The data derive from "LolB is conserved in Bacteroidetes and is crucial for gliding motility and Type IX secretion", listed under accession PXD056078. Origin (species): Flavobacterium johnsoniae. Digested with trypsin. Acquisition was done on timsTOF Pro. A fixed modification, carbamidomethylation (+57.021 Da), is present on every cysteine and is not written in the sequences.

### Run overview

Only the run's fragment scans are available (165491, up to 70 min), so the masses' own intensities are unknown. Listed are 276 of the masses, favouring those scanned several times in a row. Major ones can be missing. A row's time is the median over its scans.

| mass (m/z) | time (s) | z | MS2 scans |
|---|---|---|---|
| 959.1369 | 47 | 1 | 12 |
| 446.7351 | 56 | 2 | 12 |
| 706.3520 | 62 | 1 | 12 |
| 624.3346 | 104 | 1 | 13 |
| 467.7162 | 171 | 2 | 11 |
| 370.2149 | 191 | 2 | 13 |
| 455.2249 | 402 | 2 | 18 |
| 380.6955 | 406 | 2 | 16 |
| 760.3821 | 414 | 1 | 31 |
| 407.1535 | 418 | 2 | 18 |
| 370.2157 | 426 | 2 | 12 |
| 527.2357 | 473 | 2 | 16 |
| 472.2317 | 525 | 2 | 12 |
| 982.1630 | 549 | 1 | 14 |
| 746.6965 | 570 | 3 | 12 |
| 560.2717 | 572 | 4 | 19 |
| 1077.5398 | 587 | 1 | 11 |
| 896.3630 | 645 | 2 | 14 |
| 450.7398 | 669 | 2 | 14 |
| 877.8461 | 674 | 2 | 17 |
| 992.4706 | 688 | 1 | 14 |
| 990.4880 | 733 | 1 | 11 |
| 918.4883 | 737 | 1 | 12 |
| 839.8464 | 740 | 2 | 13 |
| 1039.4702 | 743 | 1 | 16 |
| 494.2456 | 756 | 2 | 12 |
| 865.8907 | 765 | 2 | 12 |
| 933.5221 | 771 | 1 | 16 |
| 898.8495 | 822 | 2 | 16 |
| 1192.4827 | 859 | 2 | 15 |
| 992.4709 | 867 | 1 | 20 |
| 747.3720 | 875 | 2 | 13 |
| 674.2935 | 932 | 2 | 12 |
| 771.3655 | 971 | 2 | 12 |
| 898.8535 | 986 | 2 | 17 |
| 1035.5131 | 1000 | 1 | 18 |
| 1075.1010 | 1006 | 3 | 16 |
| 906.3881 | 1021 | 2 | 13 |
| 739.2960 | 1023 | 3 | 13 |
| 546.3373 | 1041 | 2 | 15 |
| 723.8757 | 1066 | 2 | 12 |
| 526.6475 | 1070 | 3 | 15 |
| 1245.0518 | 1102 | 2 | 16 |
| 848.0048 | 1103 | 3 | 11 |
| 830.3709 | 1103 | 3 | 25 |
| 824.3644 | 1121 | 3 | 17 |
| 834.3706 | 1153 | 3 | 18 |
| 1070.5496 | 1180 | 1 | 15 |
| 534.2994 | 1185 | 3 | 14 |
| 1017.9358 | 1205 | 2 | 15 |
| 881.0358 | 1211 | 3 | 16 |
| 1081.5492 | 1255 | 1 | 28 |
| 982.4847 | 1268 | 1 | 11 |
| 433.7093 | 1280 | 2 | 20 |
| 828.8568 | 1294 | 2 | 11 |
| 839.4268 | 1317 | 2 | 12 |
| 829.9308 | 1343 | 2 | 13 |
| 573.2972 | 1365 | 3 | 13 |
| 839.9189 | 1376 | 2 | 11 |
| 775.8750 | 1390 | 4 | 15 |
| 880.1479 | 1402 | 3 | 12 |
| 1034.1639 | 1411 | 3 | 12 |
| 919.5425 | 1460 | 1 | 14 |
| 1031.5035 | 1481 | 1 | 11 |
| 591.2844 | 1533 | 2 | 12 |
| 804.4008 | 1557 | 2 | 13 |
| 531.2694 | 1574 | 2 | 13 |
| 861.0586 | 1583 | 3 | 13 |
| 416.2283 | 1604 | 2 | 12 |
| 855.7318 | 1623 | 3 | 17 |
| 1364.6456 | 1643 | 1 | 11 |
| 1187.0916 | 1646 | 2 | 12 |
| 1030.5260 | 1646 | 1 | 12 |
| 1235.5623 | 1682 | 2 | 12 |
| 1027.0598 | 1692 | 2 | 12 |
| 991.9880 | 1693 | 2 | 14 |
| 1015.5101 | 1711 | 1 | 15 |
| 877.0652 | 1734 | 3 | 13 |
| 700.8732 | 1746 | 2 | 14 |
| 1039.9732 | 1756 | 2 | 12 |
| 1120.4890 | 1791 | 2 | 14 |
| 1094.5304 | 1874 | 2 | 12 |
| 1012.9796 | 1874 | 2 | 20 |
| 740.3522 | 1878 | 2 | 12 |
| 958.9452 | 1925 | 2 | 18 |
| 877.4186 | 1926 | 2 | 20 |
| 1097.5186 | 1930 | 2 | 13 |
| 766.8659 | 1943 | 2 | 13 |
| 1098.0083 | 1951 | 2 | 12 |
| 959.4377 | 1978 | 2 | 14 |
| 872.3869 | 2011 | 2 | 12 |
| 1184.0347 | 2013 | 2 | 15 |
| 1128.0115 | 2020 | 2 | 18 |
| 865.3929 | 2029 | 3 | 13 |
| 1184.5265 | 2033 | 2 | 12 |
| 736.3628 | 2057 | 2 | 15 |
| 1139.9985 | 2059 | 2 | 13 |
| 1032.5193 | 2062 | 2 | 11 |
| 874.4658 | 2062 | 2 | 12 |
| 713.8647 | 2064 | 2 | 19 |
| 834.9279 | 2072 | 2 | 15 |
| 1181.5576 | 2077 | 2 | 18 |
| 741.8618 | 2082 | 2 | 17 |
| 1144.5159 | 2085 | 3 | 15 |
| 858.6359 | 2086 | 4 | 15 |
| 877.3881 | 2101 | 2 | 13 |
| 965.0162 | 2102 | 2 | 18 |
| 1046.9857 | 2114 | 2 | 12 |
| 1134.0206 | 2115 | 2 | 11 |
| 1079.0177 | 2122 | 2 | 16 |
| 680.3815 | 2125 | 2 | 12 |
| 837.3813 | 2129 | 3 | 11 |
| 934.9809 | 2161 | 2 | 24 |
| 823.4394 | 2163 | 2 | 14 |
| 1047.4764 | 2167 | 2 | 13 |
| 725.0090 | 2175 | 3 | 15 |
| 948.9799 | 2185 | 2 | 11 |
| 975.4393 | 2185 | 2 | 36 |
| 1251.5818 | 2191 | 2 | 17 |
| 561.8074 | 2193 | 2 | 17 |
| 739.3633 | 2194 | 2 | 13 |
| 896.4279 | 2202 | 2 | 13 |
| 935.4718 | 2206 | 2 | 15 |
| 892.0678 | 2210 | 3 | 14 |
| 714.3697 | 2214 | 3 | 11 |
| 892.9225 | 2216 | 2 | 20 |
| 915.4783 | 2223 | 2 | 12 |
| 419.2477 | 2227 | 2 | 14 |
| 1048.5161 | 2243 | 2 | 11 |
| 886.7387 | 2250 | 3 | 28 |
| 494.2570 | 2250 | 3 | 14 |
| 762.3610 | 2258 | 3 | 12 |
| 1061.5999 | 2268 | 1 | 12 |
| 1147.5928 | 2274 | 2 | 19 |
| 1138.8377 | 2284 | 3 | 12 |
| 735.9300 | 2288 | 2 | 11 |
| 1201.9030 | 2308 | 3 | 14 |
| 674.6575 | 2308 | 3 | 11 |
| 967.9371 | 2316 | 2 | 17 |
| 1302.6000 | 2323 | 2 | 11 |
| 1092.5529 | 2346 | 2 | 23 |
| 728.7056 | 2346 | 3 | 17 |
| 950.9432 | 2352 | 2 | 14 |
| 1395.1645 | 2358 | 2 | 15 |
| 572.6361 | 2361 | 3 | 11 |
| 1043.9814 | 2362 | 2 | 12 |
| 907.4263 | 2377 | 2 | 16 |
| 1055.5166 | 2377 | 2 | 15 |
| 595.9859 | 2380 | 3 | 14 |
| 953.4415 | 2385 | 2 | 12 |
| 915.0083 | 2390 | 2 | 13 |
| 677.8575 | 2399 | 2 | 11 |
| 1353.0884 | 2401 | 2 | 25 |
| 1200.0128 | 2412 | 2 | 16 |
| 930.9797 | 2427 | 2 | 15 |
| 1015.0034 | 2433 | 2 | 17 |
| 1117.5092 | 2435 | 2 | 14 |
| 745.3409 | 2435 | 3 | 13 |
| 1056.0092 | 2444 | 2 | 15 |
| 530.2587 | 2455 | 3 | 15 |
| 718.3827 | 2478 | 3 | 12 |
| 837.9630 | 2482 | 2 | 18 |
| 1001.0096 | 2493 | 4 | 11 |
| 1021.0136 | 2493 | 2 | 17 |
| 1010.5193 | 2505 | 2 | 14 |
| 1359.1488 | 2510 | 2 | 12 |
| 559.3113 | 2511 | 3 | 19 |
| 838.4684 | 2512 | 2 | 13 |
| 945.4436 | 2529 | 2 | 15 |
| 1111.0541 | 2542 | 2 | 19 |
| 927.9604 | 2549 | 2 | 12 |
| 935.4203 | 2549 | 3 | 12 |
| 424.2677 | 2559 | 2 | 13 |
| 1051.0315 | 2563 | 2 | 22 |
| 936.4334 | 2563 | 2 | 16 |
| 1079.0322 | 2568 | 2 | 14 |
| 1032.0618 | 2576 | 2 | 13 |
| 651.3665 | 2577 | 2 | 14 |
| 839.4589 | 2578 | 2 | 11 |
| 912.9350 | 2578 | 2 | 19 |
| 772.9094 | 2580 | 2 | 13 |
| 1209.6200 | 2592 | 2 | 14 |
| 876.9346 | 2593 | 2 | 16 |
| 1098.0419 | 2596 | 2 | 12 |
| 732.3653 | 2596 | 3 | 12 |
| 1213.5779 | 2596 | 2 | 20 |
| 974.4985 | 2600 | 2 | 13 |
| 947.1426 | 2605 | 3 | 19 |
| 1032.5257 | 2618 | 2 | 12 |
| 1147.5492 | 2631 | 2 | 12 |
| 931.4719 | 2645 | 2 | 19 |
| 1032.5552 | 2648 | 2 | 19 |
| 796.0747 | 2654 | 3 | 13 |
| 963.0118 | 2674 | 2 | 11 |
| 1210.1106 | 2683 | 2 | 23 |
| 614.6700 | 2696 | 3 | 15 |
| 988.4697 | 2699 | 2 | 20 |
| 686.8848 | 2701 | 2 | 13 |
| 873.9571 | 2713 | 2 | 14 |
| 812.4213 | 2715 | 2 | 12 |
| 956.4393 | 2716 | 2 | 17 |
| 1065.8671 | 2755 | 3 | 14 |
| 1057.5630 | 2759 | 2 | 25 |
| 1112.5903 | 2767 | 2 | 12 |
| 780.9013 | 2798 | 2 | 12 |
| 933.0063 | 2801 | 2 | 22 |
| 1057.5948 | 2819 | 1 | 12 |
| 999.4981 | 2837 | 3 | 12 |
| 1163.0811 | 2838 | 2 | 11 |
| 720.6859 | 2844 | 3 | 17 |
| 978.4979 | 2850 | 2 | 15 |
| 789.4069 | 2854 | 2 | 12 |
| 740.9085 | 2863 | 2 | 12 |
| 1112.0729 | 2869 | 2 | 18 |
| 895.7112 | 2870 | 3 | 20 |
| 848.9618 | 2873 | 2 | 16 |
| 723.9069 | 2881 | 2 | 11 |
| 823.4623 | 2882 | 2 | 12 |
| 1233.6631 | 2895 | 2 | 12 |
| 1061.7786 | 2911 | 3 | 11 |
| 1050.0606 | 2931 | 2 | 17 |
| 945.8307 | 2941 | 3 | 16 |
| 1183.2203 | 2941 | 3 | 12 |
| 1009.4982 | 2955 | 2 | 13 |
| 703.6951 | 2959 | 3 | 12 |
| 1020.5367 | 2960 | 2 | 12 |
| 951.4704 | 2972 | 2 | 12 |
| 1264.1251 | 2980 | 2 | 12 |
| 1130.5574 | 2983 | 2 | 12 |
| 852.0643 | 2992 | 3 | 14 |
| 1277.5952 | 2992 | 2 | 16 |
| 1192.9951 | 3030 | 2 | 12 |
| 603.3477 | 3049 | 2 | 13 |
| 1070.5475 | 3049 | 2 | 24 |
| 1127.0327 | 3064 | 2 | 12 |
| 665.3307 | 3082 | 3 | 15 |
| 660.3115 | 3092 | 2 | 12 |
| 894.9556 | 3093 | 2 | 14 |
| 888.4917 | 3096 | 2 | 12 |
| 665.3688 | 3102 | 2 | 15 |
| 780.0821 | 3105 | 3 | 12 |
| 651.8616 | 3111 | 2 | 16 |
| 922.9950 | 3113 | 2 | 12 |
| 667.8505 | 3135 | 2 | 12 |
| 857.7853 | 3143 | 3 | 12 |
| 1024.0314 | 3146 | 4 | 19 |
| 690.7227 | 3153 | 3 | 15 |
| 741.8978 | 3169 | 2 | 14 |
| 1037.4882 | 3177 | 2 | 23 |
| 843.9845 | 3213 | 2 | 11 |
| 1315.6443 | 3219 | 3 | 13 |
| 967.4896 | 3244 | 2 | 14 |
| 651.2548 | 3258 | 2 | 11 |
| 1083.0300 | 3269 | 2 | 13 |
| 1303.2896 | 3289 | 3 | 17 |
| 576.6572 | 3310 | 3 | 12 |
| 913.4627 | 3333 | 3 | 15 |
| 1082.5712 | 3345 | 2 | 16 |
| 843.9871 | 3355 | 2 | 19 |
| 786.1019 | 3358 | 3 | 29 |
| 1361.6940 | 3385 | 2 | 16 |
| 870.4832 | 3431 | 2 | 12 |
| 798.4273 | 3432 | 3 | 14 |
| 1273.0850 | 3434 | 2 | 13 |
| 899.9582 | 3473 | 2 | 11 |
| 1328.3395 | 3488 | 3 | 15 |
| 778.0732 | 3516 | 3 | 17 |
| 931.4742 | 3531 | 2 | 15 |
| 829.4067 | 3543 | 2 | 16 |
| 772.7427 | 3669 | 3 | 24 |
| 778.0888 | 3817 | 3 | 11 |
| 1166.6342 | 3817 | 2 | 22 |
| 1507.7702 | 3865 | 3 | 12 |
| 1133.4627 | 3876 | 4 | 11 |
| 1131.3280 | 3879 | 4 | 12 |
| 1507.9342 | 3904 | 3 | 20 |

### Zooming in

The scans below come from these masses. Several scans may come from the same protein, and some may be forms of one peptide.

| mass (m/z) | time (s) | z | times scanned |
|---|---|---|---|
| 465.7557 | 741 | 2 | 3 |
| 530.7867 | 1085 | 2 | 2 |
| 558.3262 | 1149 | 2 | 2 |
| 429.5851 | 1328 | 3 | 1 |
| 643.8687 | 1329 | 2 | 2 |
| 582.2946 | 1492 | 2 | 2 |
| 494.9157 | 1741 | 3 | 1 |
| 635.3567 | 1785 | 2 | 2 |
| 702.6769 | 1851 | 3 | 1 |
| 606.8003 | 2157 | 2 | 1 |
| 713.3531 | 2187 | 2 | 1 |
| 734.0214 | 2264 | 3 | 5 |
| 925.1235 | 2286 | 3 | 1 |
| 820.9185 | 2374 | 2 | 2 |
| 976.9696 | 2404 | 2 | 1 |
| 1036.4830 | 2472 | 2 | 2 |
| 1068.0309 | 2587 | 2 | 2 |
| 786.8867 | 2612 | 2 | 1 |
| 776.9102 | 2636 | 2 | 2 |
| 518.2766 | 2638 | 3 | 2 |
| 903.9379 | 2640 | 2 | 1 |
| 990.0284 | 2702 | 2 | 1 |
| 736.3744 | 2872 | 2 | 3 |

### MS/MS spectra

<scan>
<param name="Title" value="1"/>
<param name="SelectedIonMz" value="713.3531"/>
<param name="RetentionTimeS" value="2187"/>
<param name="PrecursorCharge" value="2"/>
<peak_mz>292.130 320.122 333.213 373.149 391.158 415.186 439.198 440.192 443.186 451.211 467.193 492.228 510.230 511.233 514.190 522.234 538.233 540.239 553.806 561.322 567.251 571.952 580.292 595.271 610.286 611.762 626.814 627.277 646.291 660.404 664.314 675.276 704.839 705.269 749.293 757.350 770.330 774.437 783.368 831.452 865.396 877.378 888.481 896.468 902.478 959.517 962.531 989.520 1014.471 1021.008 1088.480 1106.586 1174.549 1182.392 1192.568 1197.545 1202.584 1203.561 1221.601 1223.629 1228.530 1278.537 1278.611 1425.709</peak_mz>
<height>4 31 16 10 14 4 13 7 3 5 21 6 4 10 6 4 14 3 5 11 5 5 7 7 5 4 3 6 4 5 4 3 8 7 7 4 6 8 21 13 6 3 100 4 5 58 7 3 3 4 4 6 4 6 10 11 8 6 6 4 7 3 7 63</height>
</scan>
Peak annotations: a3+ (292.13), b3+ (320.12), y3+ (333.21), a4+ (439.20), b4+ (467.19), b5+ (538.23), y11++ (553.81), y5+ (561.32), y6+ (660.40), parent-NH3++ (704.84), b8-NH3+ (749.29), y7+ (774.44), y8+ (831.45), b9+ (865.40), y9+ (888.48), y10+ (959.52), y11+ (1106.59), b12-H2O+ (1174.55), b12+ (1192.57), y12+ (1221.60), y13+ (1278.61), parent+ (1425.71)
Peptide candidates:
#1 FGDFAGGNVDIVSK [0.99]
From: TonB-dependent receptor (Fjoh_0545, A5FMJ2)

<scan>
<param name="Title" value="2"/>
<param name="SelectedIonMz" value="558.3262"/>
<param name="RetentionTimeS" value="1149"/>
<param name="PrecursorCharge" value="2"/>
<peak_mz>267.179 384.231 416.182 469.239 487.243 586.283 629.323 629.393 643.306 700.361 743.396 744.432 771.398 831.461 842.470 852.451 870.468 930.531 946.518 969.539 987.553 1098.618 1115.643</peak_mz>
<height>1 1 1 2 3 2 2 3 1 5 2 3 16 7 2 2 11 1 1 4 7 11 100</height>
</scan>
Peak annotations: b3-H2O+ (267.18), b5-H2O+ (469.24), b5+ (487.24), b7+ (629.32), y7+ (629.39), b8+ (700.36), y8+ (744.43), b9+ (771.40), y9+ (831.46), a10+ (842.47), b10-H2O+ (852.45), b10+ (870.47), y10+ (930.53), b11+ (969.54), y11+ (987.55), parent+ (1115.64)
Peptide candidates:
#1 KGVSDAAAAVVK [0.99]
From: TonB-dependent receptor (Fjoh_0545, A5FMJ2)

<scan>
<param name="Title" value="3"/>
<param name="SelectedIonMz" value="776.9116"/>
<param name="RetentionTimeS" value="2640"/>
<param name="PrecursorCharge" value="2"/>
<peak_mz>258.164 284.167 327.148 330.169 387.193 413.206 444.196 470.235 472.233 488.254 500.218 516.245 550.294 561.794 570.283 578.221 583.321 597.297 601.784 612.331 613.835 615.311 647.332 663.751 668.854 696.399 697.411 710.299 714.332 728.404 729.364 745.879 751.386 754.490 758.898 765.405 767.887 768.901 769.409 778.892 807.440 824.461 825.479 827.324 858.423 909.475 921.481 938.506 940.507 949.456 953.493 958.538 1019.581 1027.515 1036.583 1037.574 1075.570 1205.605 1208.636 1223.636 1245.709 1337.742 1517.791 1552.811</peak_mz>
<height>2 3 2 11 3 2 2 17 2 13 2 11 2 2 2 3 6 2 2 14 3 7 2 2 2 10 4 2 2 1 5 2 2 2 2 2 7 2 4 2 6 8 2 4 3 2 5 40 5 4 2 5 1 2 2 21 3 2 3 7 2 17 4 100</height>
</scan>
Peak annotations: y2+ (284.17), b3+ (330.17), y4+ (470.24), a4+ (488.25), b4+ (516.25), y5+ (583.32), b5-H2O+ (597.30), y10++ (612.33), b5+ (615.31), y6+ (696.40), b6+ (729.36), y7-NH3+ (807.44), y7+ (824.46), y8-NH3+ (921.48), y8+ (938.51), y9+ (1037.57), y10+ (1223.64), parent+ (1552.81)
Peptide candidates:
#1 TDLWVNQLLGEHK [0.99]
From: TonB-dependent receptor (Fjoh_0545, A5FMJ2)

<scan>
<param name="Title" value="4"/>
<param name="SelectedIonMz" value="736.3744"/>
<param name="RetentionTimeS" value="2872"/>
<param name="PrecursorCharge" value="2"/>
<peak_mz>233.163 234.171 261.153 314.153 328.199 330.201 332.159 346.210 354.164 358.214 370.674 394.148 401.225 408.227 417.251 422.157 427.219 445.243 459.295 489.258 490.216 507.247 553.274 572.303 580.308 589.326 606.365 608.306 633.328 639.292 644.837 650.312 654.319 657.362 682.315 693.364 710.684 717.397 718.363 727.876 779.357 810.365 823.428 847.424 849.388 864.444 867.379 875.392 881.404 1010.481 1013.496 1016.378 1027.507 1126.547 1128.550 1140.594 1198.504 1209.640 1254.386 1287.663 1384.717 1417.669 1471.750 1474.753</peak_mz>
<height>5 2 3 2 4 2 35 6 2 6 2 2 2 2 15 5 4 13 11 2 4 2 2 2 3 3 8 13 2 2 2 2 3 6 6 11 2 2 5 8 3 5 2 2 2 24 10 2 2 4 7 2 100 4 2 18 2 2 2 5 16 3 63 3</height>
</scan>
Peak annotations: b3-H2O+ (314.15), y3-H2O+ (328.20), b3+ (332.16), y3+ (346.21), int(PFI) (358.21), a4+ (417.25), int(YEE) (422.16), b4+ (445.24), y4+ (459.30), y5-NH3+ (589.33), y5+ (606.37), b5+ (608.31), y6-H2O+ (717.40), y6-NH3+ (718.36), parent-NH3++ (727.88), int(PFIYEE) (779.36), y7-NH3+ (847.42), y7+ (864.44), y8-NH3+ (1010.48), y8+ (1027.51), b9+ (1126.55), y9+ (1140.59), y10+ (1287.66), y11+ (1384.72), parent+ (1471.75)
Peptide candidates:
#1 SPFIYEEFLQAK [0.99]
From: TonB-dependent receptor (Fjoh_0545, A5FMJ2)

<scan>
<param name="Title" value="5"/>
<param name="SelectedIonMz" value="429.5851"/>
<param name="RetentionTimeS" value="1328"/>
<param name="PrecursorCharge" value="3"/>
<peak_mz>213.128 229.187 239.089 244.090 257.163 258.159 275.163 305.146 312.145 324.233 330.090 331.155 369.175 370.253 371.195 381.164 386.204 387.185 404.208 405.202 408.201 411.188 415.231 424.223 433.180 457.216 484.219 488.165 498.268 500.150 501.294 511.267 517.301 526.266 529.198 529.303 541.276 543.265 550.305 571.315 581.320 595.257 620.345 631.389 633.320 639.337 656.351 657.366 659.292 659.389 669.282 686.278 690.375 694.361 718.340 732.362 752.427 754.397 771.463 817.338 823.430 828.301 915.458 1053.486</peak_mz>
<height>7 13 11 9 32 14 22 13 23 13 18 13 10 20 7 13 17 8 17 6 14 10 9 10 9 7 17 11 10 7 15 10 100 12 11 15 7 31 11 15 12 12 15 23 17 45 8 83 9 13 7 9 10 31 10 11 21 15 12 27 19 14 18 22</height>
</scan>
Peak annotations: b2+ (257.16), b3-NH3+ (369.18), int(LEQ) (371.20), b3+ (386.20), y3-NH3+ (387.19), y3+ (404.21), b9-NH3++ (498.27), y4+ (517.30), b5-H2O+ (526.27), b6-H2O+ (639.34), b6+ (657.37), b7-H2O+ (752.43)
Peptide candidates:
#1 QKESALLLEQK [0.90]
From: TonB-dependent receptor (Fjoh_0545, A5FMJ2)

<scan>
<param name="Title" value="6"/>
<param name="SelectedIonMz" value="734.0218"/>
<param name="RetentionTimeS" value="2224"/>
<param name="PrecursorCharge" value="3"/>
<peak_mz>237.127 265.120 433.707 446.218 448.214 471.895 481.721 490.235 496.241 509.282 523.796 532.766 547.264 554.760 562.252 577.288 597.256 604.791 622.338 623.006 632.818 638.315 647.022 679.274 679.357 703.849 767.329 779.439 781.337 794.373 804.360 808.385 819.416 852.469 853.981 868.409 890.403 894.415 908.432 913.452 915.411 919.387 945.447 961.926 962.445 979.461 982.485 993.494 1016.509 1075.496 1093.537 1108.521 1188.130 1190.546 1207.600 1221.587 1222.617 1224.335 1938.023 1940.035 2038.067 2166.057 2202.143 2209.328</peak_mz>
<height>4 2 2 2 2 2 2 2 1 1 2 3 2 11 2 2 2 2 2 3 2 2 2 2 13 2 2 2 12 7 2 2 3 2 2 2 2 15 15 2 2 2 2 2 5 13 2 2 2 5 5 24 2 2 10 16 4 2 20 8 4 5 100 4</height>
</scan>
Peak annotations: y9-NH3++ (481.72), y9++ (490.24), b10++ (554.76), y5+ (622.34), b12-NH3++ (638.32), y6+ (679.36), b13++ (703.85), b7+ (781.34), y7+ (794.37), y8-H2O+ (890.40), b8+ (894.42), y8+ (908.43), y9-NH3+ (962.45), y9+ (979.46), b9+ (993.49), y10-NH3+ (1075.50), b10+ (1108.52), y11-NH3+ (1190.55), b11+ (1221.59)
Peptide candidates:
#1 KEESSGYIVDLANDGNGYIR [0.90]
From: TonB-dependent receptor (Fjoh_0545, A5FMJ2)

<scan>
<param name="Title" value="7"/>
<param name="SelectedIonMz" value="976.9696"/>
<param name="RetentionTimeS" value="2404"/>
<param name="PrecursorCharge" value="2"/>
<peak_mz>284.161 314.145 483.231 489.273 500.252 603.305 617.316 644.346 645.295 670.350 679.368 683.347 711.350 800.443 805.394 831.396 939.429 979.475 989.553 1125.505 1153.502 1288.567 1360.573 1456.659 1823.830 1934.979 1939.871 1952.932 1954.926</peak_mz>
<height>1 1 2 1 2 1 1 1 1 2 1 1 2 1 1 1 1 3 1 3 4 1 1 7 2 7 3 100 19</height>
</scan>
Peak annotations: y5+ (489.27), y6+ (603.31), b7+ (644.35), b8-H2O+ (683.35), b9+ (800.44), y12+ (1153.50), y15+ (1456.66), parent+ (1952.93)
Peptide candidates:
#1 TPLGGAFGVSGGDSFNVGEGK [0.90]
From: TonB-dependent receptor (Fjoh_0545, A5FMJ2)

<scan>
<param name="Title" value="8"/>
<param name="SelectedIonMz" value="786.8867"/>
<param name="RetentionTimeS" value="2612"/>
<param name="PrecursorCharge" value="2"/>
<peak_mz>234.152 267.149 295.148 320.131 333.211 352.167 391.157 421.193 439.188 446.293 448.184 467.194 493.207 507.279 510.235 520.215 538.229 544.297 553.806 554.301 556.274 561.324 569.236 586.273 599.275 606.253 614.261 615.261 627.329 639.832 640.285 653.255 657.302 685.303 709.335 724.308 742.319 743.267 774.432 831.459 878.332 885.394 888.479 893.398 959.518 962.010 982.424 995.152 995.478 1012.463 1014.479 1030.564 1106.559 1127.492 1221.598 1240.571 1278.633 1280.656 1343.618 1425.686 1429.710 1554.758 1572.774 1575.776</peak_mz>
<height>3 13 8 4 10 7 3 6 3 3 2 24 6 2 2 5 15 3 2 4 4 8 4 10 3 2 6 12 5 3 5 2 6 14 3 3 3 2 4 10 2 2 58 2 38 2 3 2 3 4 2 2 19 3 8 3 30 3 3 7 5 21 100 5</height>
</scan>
Relative to scan 1, this peptide measures about 147.07 Da heavier. The peaks in common include scan 1's y5+, y7+, y8+, y9+, y10+, y11++, y12+ and y13+. Moved by the same mass: that scan's b3+ to 467.19 (b4+ here), b4+ to 614.26 (b5+ here), b5+ to 685.30 (b6+ here), b9+ to 1012.46 (b10+ here).
Peak annotations: a2+ (267.15), b2+ (295.15), y3+ (333.21), b3+ (352.17), y4+ (446.29), b4+ (467.19), y5-NH3+ (544.30), y11++ (553.81), y5+ (561.32), b5+ (614.26), y13++ (639.83), a6+ (657.30), b6+ (685.30), b7-H2O+ (724.31), b7+ (742.32), y7+ (774.43), y8+ (831.46), y9+ (888.48), y10+ (959.52), b10+ (1012.46), b11+ (1127.49), y12+ (1221.60), b12+ (1240.57), y13+ (1278.63), y14+ (1425.69), parent+ (1572.77)
Peptide candidates:
#1 FFGDFAGGNVDIVSK [0.99]
From: TonB-dependent receptor (Fjoh_0545, A5FMJ2)

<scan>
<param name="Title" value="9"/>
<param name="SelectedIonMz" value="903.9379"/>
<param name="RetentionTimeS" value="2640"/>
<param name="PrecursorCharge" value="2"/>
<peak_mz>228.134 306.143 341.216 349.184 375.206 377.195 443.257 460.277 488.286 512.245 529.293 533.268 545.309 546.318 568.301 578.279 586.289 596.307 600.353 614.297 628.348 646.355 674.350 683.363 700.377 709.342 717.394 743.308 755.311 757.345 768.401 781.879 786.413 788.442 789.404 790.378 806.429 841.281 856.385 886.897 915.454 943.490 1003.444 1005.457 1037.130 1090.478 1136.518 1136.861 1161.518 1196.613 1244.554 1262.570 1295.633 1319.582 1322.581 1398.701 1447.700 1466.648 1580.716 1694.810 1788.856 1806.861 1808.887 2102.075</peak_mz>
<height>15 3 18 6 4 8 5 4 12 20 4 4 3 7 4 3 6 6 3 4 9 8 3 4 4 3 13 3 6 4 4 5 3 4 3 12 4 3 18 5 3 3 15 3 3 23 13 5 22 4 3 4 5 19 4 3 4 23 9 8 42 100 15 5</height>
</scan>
Peak annotations: b2+ (228.13), int(FGT) (306.14), b3+ (341.22), y3+ (349.18), b4+ (488.29), y4+ (512.25), b5+ (545.31), b6-H2O+ (628.35), b6+ (646.36), b7-NH3+ (700.38), b7+ (717.39), b8-H2O+ (786.41), y14++ (790.38), y7+ (856.39), y8+ (1003.44), y9+ (1090.48), y10+ (1161.52), y11-H2O+ (1244.55), y11+ (1262.57), b12+ (1295.63), y12+ (1319.58), y13+ (1466.65), parent+ (1806.86)
Peptide candidates:
#1 INIFGTASFTNEYSSR [0.99]
From: TonB-dependent receptor (Fjoh_0545, A5FMJ2)

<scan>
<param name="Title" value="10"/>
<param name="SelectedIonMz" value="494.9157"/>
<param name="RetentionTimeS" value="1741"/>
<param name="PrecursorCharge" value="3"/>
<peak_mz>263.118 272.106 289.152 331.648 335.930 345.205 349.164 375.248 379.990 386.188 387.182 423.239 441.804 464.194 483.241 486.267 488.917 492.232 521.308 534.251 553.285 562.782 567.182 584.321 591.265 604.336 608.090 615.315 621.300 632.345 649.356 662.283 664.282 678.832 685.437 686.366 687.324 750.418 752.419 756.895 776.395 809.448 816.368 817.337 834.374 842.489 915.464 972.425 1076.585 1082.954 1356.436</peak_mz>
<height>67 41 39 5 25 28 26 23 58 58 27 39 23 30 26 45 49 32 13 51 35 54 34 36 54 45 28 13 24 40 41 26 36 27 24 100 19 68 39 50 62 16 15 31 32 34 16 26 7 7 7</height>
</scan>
Peak annotations: b5++ (331.65), parent-H2O+++ (488.92), y4+ (521.31), y5-NH3+ (632.35), y5+ (649.36), b5+ (662.28), y6+ (750.42), b7-H2O+ (816.37), b7-NH3+ (817.34), b7+ (834.37)
Peptide candidates:
#1 NRDFEATQFNLK [0.90]
From: TonB-dependent receptor (Fjoh_0545, A5FMJ2)

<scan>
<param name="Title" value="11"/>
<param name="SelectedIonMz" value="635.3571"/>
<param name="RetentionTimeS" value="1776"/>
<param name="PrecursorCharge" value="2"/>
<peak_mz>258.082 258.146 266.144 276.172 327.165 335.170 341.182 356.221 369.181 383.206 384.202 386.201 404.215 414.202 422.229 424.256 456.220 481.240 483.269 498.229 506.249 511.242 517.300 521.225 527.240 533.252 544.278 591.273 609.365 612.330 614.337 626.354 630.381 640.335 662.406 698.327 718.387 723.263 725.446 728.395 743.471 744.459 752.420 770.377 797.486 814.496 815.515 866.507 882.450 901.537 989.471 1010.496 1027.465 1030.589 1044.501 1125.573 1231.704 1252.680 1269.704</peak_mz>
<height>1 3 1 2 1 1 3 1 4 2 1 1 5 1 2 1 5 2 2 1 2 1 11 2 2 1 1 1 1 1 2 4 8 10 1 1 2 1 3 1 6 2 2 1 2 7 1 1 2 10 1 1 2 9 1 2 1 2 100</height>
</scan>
Compared with scan 5, this peptide measures about 17.03 Da lighter. The peaks in common include that scan's y3+ and y4+. Shifted by that mass: that scan's b6+ to 640.34.
Peak annotations: y2-NH3+ (258.15), a3+ (341.18), int(LLE) (356.22), b3+ (369.18), y3-H2O+ (386.20), y3+ (404.22), y4+ (517.30), b5+ (527.24), parent-H2O++ (626.35), y5+ (630.38), b6+ (640.34), y6-H2O+ (725.45), y6+ (743.47), y7-NH3+ (797.49), y7+ (814.50), b8+ (866.51), y8+ (901.54), y9+ (1030.59), parent+ (1269.70)
Peptide candidates:
#1 [-17.0265]-QKESALLLEQK [0.99]
From: TonB-dependent receptor (Fjoh_0545, A5FMJ2)

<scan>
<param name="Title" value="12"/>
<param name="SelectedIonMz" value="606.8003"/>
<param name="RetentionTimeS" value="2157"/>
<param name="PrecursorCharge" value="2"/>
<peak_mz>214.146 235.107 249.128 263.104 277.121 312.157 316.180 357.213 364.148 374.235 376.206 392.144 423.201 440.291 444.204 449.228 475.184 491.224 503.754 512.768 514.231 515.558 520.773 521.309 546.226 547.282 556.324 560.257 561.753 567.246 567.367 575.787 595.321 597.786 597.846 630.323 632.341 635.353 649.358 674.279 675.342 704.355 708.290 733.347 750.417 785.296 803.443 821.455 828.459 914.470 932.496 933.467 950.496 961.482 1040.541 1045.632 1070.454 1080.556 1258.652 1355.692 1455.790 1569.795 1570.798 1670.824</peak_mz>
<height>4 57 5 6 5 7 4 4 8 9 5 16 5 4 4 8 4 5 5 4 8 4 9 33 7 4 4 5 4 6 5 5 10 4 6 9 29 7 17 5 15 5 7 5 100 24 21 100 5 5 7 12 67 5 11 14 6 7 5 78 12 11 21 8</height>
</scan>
Against scan 10, the neutral mass is about 270.14 Da lighter. Shared peaks include that scan's y4+, y5+ and y6+. Moved by the same mass: that scan's b5+ to 392.14 (b3+ here).
Peak annotations: a2+ (235.11), b2+ (263.10), int(FE) (277.12), y3-NH3+ (357.21), a3+ (364.15), y3+ (374.24), b3+ (392.14), int(TQFN) (491.22), y4+ (521.31), b5-H2O+ (546.23), parent-H2O++ (597.79), y5-NH3+ (632.34), y5+ (649.36), b6-H2O+ (674.28), y6+ (750.42), y7-H2O+ (803.44), y7+ (821.46), y8-H2O+ (932.50), y8-NH3+ (933.47), y8+ (950.50), y9-NH3+ (1080.56)
Peptide candidates:
#1 DFEATQFNLK [0.99]
From: TonB-dependent receptor (Fjoh_0545, A5FMJ2)

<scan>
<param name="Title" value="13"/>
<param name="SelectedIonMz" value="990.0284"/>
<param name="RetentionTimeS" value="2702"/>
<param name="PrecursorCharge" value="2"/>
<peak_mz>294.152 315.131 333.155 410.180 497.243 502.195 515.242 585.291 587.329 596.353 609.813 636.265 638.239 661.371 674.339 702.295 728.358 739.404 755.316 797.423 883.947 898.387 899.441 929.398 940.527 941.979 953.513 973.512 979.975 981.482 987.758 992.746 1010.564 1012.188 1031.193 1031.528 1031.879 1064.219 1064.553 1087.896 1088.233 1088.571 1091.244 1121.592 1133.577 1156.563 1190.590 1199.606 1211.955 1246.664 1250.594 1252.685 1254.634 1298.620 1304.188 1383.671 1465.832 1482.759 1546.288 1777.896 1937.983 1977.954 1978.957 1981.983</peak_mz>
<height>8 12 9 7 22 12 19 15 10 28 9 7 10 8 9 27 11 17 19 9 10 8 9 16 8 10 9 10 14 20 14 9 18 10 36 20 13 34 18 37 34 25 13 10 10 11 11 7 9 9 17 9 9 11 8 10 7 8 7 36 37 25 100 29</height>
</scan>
Peak annotations: b3+ (315.13), b5-H2O+ (497.24), b5+ (515.24), y7+ (739.40), y10+ (1010.56), y11-NH3+ (1121.59)
Peptide candidates:
#1 ANETVVINQALSSGSFTLK [0.60]
From: TonB-dependent receptor (Fjoh_0545, A5FMJ2), if the peptide is right

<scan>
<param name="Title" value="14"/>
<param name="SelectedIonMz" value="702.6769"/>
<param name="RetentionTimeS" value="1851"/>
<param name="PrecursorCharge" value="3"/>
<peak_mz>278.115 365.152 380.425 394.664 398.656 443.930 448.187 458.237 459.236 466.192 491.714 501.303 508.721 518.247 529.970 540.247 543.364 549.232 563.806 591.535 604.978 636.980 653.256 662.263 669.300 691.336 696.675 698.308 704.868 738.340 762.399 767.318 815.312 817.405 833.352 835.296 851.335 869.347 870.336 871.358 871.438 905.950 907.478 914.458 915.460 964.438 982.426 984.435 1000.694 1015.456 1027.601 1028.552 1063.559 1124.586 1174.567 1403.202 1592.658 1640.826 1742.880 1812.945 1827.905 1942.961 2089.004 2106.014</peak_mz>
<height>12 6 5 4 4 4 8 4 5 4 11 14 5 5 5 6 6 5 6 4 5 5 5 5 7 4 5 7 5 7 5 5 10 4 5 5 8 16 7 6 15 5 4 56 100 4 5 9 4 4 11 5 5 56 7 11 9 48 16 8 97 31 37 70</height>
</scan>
Peak annotations: b2+ (278.12), b3+ (365.15), b4-H2O+ (448.19), b4+ (466.19), y4+ (501.30), b5-H2O+ (549.23), parent-H2O+++ (696.68), y13++ (704.87), y7+ (817.41), b8-H2O+ (851.34), b8+ (869.35), y16++ (871.44), y17-H2O++ (905.95), y8+ (914.46), b9-H2O+ (964.44), b9+ (982.43), y10+ (1124.59), b11-H2O+ (1174.57), y15+ (1640.83), y18+ (1942.96), parent+ (2106.01)
Peptide candidates:
#1 YNSTTMNGLPIPSNDPEKK [0.99]
From: TonB-dependent receptor (Fjoh_0545, A5FMJ2)

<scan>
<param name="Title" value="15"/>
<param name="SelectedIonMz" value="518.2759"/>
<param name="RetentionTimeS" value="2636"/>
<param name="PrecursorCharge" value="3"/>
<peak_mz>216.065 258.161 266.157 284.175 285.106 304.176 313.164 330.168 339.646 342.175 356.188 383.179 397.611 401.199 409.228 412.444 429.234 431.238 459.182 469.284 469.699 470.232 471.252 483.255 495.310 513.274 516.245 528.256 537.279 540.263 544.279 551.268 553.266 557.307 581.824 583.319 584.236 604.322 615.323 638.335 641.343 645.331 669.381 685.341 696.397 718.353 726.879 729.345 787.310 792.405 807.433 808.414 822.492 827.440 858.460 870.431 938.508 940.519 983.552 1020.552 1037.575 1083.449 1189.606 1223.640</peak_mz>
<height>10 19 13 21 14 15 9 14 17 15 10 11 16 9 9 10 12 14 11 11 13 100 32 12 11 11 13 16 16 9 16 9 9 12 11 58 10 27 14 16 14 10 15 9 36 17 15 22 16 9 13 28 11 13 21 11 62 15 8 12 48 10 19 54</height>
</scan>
Same neutral mass as scan 3, at another charge and at about the same time. Shared peaks include scan 3's b5+, y2+, y4+, y5+, y6+, y8+, y9+ and y10+.
Peak annotations: y2+ (284.18), b3+ (330.17), int(VNQ) (342.18), y4+ (470.23), b4+ (516.25), int(WVNQ) (528.26), y5+ (583.32), b5+ (615.32), y6+ (696.40), b6+ (729.35), y7-NH3+ (807.43), y8+ (938.51), y9-NH3+ (1020.55), y9+ (1037.58), y10+ (1223.64)
Peptide candidates:
#1 TDLWVNQLLGEHK [0.99]
From: TonB-dependent receptor (Fjoh_0545, A5FMJ2)

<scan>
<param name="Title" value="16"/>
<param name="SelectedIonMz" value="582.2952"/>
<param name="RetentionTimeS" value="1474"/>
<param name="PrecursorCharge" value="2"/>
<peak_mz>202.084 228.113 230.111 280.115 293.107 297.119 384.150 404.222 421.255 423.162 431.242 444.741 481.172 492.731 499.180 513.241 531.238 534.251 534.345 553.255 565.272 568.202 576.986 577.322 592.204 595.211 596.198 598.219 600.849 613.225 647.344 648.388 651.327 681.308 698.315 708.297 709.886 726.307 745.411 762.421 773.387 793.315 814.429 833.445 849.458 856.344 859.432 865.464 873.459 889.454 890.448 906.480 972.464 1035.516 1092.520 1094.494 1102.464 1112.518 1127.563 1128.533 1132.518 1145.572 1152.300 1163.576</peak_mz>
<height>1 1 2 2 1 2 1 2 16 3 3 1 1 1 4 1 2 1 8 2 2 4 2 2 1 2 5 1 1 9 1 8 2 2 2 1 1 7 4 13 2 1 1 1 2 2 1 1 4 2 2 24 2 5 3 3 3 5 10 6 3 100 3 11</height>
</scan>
Peak annotations: a2+ (230.11), b3-H2O+ (297.12), b4-H2O+ (384.15), y3-NH3+ (404.22), y3+ (421.26), y8-H2O++ (444.74), b5-NH3+ (499.18), y4+ (534.35), b6-NH3+ (613.23), y5+ (648.39), b7-NH3+ (726.31), y6-NH3+ (745.41), y6+ (762.42), y7+ (849.46), y8-NH3+ (889.45), y8+ (906.48), y9+ (1035.52), parent+ (1163.58)
Peptide candidates:
#1 QEGSNNIFVR [0.99]
From: TonB-dependent receptor (Fjoh_0545, A5FMJ2)

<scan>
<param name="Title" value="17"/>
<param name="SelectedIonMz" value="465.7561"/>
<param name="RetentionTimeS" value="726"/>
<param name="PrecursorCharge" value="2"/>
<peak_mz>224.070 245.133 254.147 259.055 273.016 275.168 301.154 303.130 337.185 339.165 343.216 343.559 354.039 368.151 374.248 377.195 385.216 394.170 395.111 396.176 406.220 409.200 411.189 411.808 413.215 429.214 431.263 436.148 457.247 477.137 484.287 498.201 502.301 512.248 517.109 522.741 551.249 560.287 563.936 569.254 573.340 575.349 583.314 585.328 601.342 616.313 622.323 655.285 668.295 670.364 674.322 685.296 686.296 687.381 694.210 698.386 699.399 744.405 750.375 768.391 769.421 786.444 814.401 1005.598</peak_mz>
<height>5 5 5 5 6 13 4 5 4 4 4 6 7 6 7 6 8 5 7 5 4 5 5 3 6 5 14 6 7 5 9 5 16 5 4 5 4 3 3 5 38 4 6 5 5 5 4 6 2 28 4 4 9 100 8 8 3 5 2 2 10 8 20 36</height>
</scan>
Peak annotations: y3+ (275.17), int(SVN) (301.15), y9-NH3++ (385.22), b5+ (429.21), y5+ (431.26), parent-NH3++ (457.25), y6+ (502.30), y7+ (573.34), y8-NH3+ (670.36), y8+ (687.38), y9-NH3+ (769.42), y9+ (786.44)
Peptide candidates:
#1 GSVNAAGVAGK [0.99]
From: TonB-dependent receptor (Fjoh_0545, A5FMJ2)

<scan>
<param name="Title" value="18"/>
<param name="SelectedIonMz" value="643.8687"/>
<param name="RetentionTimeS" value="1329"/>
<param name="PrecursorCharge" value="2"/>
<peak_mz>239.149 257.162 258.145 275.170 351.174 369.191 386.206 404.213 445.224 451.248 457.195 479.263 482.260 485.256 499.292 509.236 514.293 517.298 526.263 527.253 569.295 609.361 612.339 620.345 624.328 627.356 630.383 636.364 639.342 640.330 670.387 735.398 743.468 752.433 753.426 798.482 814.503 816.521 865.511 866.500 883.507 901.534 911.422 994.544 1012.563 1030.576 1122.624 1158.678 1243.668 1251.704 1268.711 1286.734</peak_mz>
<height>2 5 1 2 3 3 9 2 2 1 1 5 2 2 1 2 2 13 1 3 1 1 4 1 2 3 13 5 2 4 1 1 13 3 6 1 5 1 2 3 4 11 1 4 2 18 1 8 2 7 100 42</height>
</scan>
The same neutral mass as scan 5, at another charge and at about the same time. Recurring here: that scan's b2+, b3+, y3+ and y4+.
Peak annotations: b2-H2O+ (239.15), b2+ (257.16), y2-NH3+ (258.15), y2+ (275.17), b3+ (386.21), y3+ (404.21), y4-H2O+ (499.29), y4+ (517.30), b5-H2O+ (526.26), b5-NH3+ (527.25), y5+ (630.38), b6-H2O+ (639.34), b6-NH3+ (640.33), y6+ (743.47), b7-H2O+ (752.43), b7-NH3+ (753.43), y7+ (814.50), b8-H2O+ (865.51), b8-NH3+ (866.50), y8+ (901.53), b9-H2O+ (994.54), b9+ (1012.56), y9+ (1030.58), b10-H2O+ (1122.62), y10+ (1158.68), parent+ (1286.73)
Peptide candidates:
#1 QKESALLLEQK [0.99]
From: TonB-dependent receptor (Fjoh_0545, A5FMJ2)

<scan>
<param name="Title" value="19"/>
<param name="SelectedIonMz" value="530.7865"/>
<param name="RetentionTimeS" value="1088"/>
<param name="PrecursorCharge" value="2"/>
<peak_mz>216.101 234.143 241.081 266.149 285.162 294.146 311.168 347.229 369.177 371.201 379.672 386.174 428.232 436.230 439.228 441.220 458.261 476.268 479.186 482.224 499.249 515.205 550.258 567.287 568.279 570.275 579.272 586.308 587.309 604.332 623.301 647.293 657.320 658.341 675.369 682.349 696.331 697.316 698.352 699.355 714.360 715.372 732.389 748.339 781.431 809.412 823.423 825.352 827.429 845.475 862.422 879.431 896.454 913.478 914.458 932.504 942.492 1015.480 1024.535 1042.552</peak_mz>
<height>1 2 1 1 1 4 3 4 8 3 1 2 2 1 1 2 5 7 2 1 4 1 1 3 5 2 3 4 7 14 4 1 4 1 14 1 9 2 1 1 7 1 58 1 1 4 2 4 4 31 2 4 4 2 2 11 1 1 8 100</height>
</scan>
Peak annotations: b2+ (216.10), y2+ (234.14), b3-H2O+ (311.17), y3+ (347.23), b4-NH3+ (369.18), b5-H2O+ (439.23), y4-H2O+ (458.26), y4+ (476.27), b6-H2O+ (567.29), b6-NH3+ (568.28), y5-NH3+ (587.31), y5+ (604.33), y6-NH3+ (658.34), y6+ (675.37), b7-H2O+ (696.33), b7-NH3+ (697.32), y7-NH3+ (715.37), y7+ (732.39), b8-H2O+ (809.41), b8+ (827.43), y8+ (845.48), b9-H2O+ (896.45), b9+ (914.46), y9+ (932.50)
Peptide candidates:
#1 QSIGAQELSK [0.99]
From: TonB-dependent receptor (Fjoh_0545, A5FMJ2)

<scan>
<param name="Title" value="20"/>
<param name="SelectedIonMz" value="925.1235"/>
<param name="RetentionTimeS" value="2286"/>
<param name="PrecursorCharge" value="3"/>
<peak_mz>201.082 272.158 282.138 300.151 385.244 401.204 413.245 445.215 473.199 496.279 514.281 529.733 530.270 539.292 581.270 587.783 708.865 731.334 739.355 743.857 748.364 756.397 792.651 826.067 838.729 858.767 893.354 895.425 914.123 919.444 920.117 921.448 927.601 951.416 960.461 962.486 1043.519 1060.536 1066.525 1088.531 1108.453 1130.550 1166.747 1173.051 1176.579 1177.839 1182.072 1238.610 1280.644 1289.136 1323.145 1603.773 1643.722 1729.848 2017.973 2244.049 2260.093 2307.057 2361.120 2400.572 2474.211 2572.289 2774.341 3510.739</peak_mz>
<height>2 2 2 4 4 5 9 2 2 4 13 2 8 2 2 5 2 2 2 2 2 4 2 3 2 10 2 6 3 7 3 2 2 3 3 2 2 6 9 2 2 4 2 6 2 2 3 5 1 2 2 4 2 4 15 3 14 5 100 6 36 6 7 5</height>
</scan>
Peak annotations: a3+ (272.16), b3+ (300.15), a4+ (385.24), b4+ (413.25), b5-H2O+ (496.28), b5+ (514.28), y10++ (530.27), y11++ (587.78), b7-NH3+ (739.36), b7+ (756.40), y16++ (895.43), parent-NH3+++ (919.44), y9+ (962.49), y19++ (1066.53), y20++ (1130.55), y15+ (1603.77), y18+ (2017.97), y20+ (2260.09), y21+ (2361.12), y22+ (2474.21)
Peptide candidates:
#1 AEVITQNVEWSTQLDPEGGSDKLEK [0.90]
From: TonB-dependent receptor (Fjoh_0545, A5FMJ2)

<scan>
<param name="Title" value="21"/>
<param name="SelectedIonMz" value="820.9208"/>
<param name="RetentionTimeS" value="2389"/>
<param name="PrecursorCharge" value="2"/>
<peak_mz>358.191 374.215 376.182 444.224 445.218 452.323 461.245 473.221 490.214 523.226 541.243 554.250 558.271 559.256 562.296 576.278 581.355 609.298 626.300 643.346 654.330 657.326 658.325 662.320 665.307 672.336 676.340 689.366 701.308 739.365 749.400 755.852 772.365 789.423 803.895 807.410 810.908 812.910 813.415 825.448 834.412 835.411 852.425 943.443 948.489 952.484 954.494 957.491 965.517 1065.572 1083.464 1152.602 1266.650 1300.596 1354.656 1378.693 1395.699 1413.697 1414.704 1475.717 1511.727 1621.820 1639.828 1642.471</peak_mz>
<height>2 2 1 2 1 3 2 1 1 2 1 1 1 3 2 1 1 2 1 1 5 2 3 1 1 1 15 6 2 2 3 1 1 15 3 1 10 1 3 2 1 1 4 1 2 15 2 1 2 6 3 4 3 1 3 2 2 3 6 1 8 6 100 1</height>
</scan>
Peak annotations: y3+ (374.22), y4-NH3+ (444.22), y4+ (461.25), b5-H2O+ (558.27), b5-NH3+ (559.26), y5+ (562.30), b5+ (576.28), y6-H2O+ (658.33), b6-NH3+ (672.34), y6+ (676.34), b6+ (689.37), y7+ (789.42), b7-H2O+ (834.41), b7-NH3+ (835.41), b7+ (852.43), b8-NH3+ (948.49), y8+ (952.48), b8+ (965.52), y9+ (1065.57), y10+ (1152.60), y11+ (1266.65), y12-H2O+ (1395.70), y12+ (1413.70)
Peptide candidates:
#1 INFNSLYINTSAQR [0.99]
From: TonB-dependent receptor (Fjoh_0545, A5FMJ2)
Probable co-eluting peptide: KPLIEDIEFYEDK, 2+, precursor 819.92. Ions: b4+ (452.32), y4+ (554.25), y7+ (943.44), y10+ (1300.60)

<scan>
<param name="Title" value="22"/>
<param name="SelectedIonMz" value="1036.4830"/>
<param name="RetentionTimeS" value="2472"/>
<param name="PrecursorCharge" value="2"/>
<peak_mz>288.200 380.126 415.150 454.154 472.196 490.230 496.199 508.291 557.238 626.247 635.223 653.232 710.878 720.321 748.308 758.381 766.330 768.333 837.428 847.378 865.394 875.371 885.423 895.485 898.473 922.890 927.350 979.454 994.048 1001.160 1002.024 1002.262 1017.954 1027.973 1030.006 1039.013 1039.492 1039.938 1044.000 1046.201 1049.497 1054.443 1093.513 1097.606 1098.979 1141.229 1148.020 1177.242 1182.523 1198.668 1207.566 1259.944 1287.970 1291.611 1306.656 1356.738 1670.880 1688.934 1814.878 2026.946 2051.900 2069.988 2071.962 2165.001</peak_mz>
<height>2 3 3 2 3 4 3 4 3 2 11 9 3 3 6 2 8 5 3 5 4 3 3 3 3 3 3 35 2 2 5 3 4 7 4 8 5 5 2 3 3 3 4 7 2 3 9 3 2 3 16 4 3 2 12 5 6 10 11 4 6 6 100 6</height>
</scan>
Compared with scan 6, the neutral mass is about 128.09 Da lighter. Shared peaks include that scan's y9+ and y9++. Moved by the same mass: scan 6's b7+ to 653.23 (b6+ here), b8+ to 766.33 (b7+ here), b9+ to 865.39 (b8+ here), b11+ to 1093.51 (b10+ here).
Peak annotations: y2+ (288.20), b4-H2O+ (415.15), y9++ (490.23), y4+ (508.29), b6-H2O+ (635.22), b6+ (653.23), b7-H2O+ (748.31), b7+ (766.33), b8-H2O+ (847.38), b8+ (865.39), y9+ (979.45), parent-NH3++ (1027.97), b10+ (1093.51), y11+ (1207.57), y12+ (1306.66), parent+ (2071.96)
Peptide candidates:
#1 EESSGYIVDLANDGNGYIR [0.90]
From: TonB-dependent receptor (Fjoh_0545, A5FMJ2)

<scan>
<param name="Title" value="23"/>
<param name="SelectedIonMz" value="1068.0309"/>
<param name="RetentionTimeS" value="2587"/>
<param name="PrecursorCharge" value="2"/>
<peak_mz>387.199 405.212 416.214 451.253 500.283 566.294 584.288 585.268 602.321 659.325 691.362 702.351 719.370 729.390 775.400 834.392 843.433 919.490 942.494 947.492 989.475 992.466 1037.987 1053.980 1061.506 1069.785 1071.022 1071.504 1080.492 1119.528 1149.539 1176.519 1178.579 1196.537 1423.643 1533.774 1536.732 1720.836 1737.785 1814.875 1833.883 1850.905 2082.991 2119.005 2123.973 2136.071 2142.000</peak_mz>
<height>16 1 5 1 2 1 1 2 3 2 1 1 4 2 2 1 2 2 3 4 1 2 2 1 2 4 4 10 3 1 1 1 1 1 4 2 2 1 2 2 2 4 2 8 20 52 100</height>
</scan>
Peak annotations: y3+ (387.20), b4+ (416.21), y4+ (500.28), b5-H2O+ (584.29), b5-NH3+ (585.27), b6+ (659.33), y6+ (729.39), y7+ (843.43), y8+ (942.49), b10+ (1080.49), b11-NH3+ (1176.52), y14+ (1533.77), y16+ (1833.88)
Peptide candidates:
#1 STLNWGGSYNIVNQTIPDR [0.90]
From: TonB-dependent receptor (Fjoh_0545, A5FMJ2)

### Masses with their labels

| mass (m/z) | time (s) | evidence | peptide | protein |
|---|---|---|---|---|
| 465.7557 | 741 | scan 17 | GSVNAAGVAGK | TonB-dependent receptor (A5FMJ2) |
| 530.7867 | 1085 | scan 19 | QSIGAQELSK | TonB-dependent receptor (A5FMJ2) |
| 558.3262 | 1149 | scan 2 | KGVSDAAAAVVK | TonB-dependent receptor (A5FMJ2) |
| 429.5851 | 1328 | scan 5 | QKESALLLEQK | TonB-dependent receptor (A5FMJ2) |
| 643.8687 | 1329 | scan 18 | QKESALLLEQK | TonB-dependent receptor (A5FMJ2) |
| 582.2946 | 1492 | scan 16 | QEGSNNIFVR | TonB-dependent receptor (A5FMJ2) |
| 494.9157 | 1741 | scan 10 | NRDFEATQFNLK | TonB-dependent receptor (A5FMJ2) |
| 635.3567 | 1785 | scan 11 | [-17.0265]-QKESALLLEQK | TonB-dependent receptor (A5FMJ2) |
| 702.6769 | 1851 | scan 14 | YNSTTMNGLPIPSNDPEKK | TonB-dependent receptor (A5FMJ2) |
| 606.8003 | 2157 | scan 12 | DFEATQFNLK | TonB-dependent receptor (A5FMJ2) |
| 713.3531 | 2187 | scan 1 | FGDFAGGNVDIVSK | TonB-dependent receptor (A5FMJ2) |
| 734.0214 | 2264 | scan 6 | KEESSGYIVDLANDGNGYIR | TonB-dependent receptor (A5FMJ2) |
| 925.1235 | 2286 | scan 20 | AEVITQNVEWSTQLDPEGGSDKLEK | TonB-dependent receptor (A5FMJ2) |
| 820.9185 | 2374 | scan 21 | INFNSLYINTSAQR | TonB-dependent receptor (A5FMJ2) |
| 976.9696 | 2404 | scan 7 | TPLGGAFGVSGGDSFNVGEGK | TonB-dependent receptor (A5FMJ2) |
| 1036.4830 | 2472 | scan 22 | EESSGYIVDLANDGNGYIR | TonB-dependent receptor (A5FMJ2) |
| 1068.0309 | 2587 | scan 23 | STLNWGGSYNIVNQTIPDR | TonB-dependent receptor (A5FMJ2) |
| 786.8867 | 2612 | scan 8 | FFGDFAGGNVDIVSK | TonB-dependent receptor (A5FMJ2) |
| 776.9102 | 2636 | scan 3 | TDLWVNQLLGEHK | TonB-dependent receptor (A5FMJ2) |
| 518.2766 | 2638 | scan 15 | TDLWVNQLLGEHK | TonB-dependent receptor (A5FMJ2) |
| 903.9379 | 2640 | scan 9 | INIFGTASFTNEYSSR | TonB-dependent receptor (A5FMJ2) |
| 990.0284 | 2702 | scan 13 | ANETVVINQALSSGSFTLK (uncertain) | TonB-dependent receptor (A5FMJ2), if the peptide is right |
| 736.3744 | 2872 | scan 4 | SPFIYEEFLQAK | TonB-dependent receptor (A5FMJ2) |

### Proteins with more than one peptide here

- Scans 1, 2, 3, 4, 5, 6, 7, 8, 9, 10, 11, 12, 14, 15, 16, 17, 18, 19, 20, 21, 22 and 23: 19 peptides of TonB-dependent receptor (Fjoh_0545, A5FMJ2). These scans cover residues 121-131, 138-159, 166-175, 181-199, 224-238, 299-335, 342-352, 381-414, 421-433, 438-456, 522-533, 613-637 and 673-684 of its 922 residues. Scan 13 may belong here too.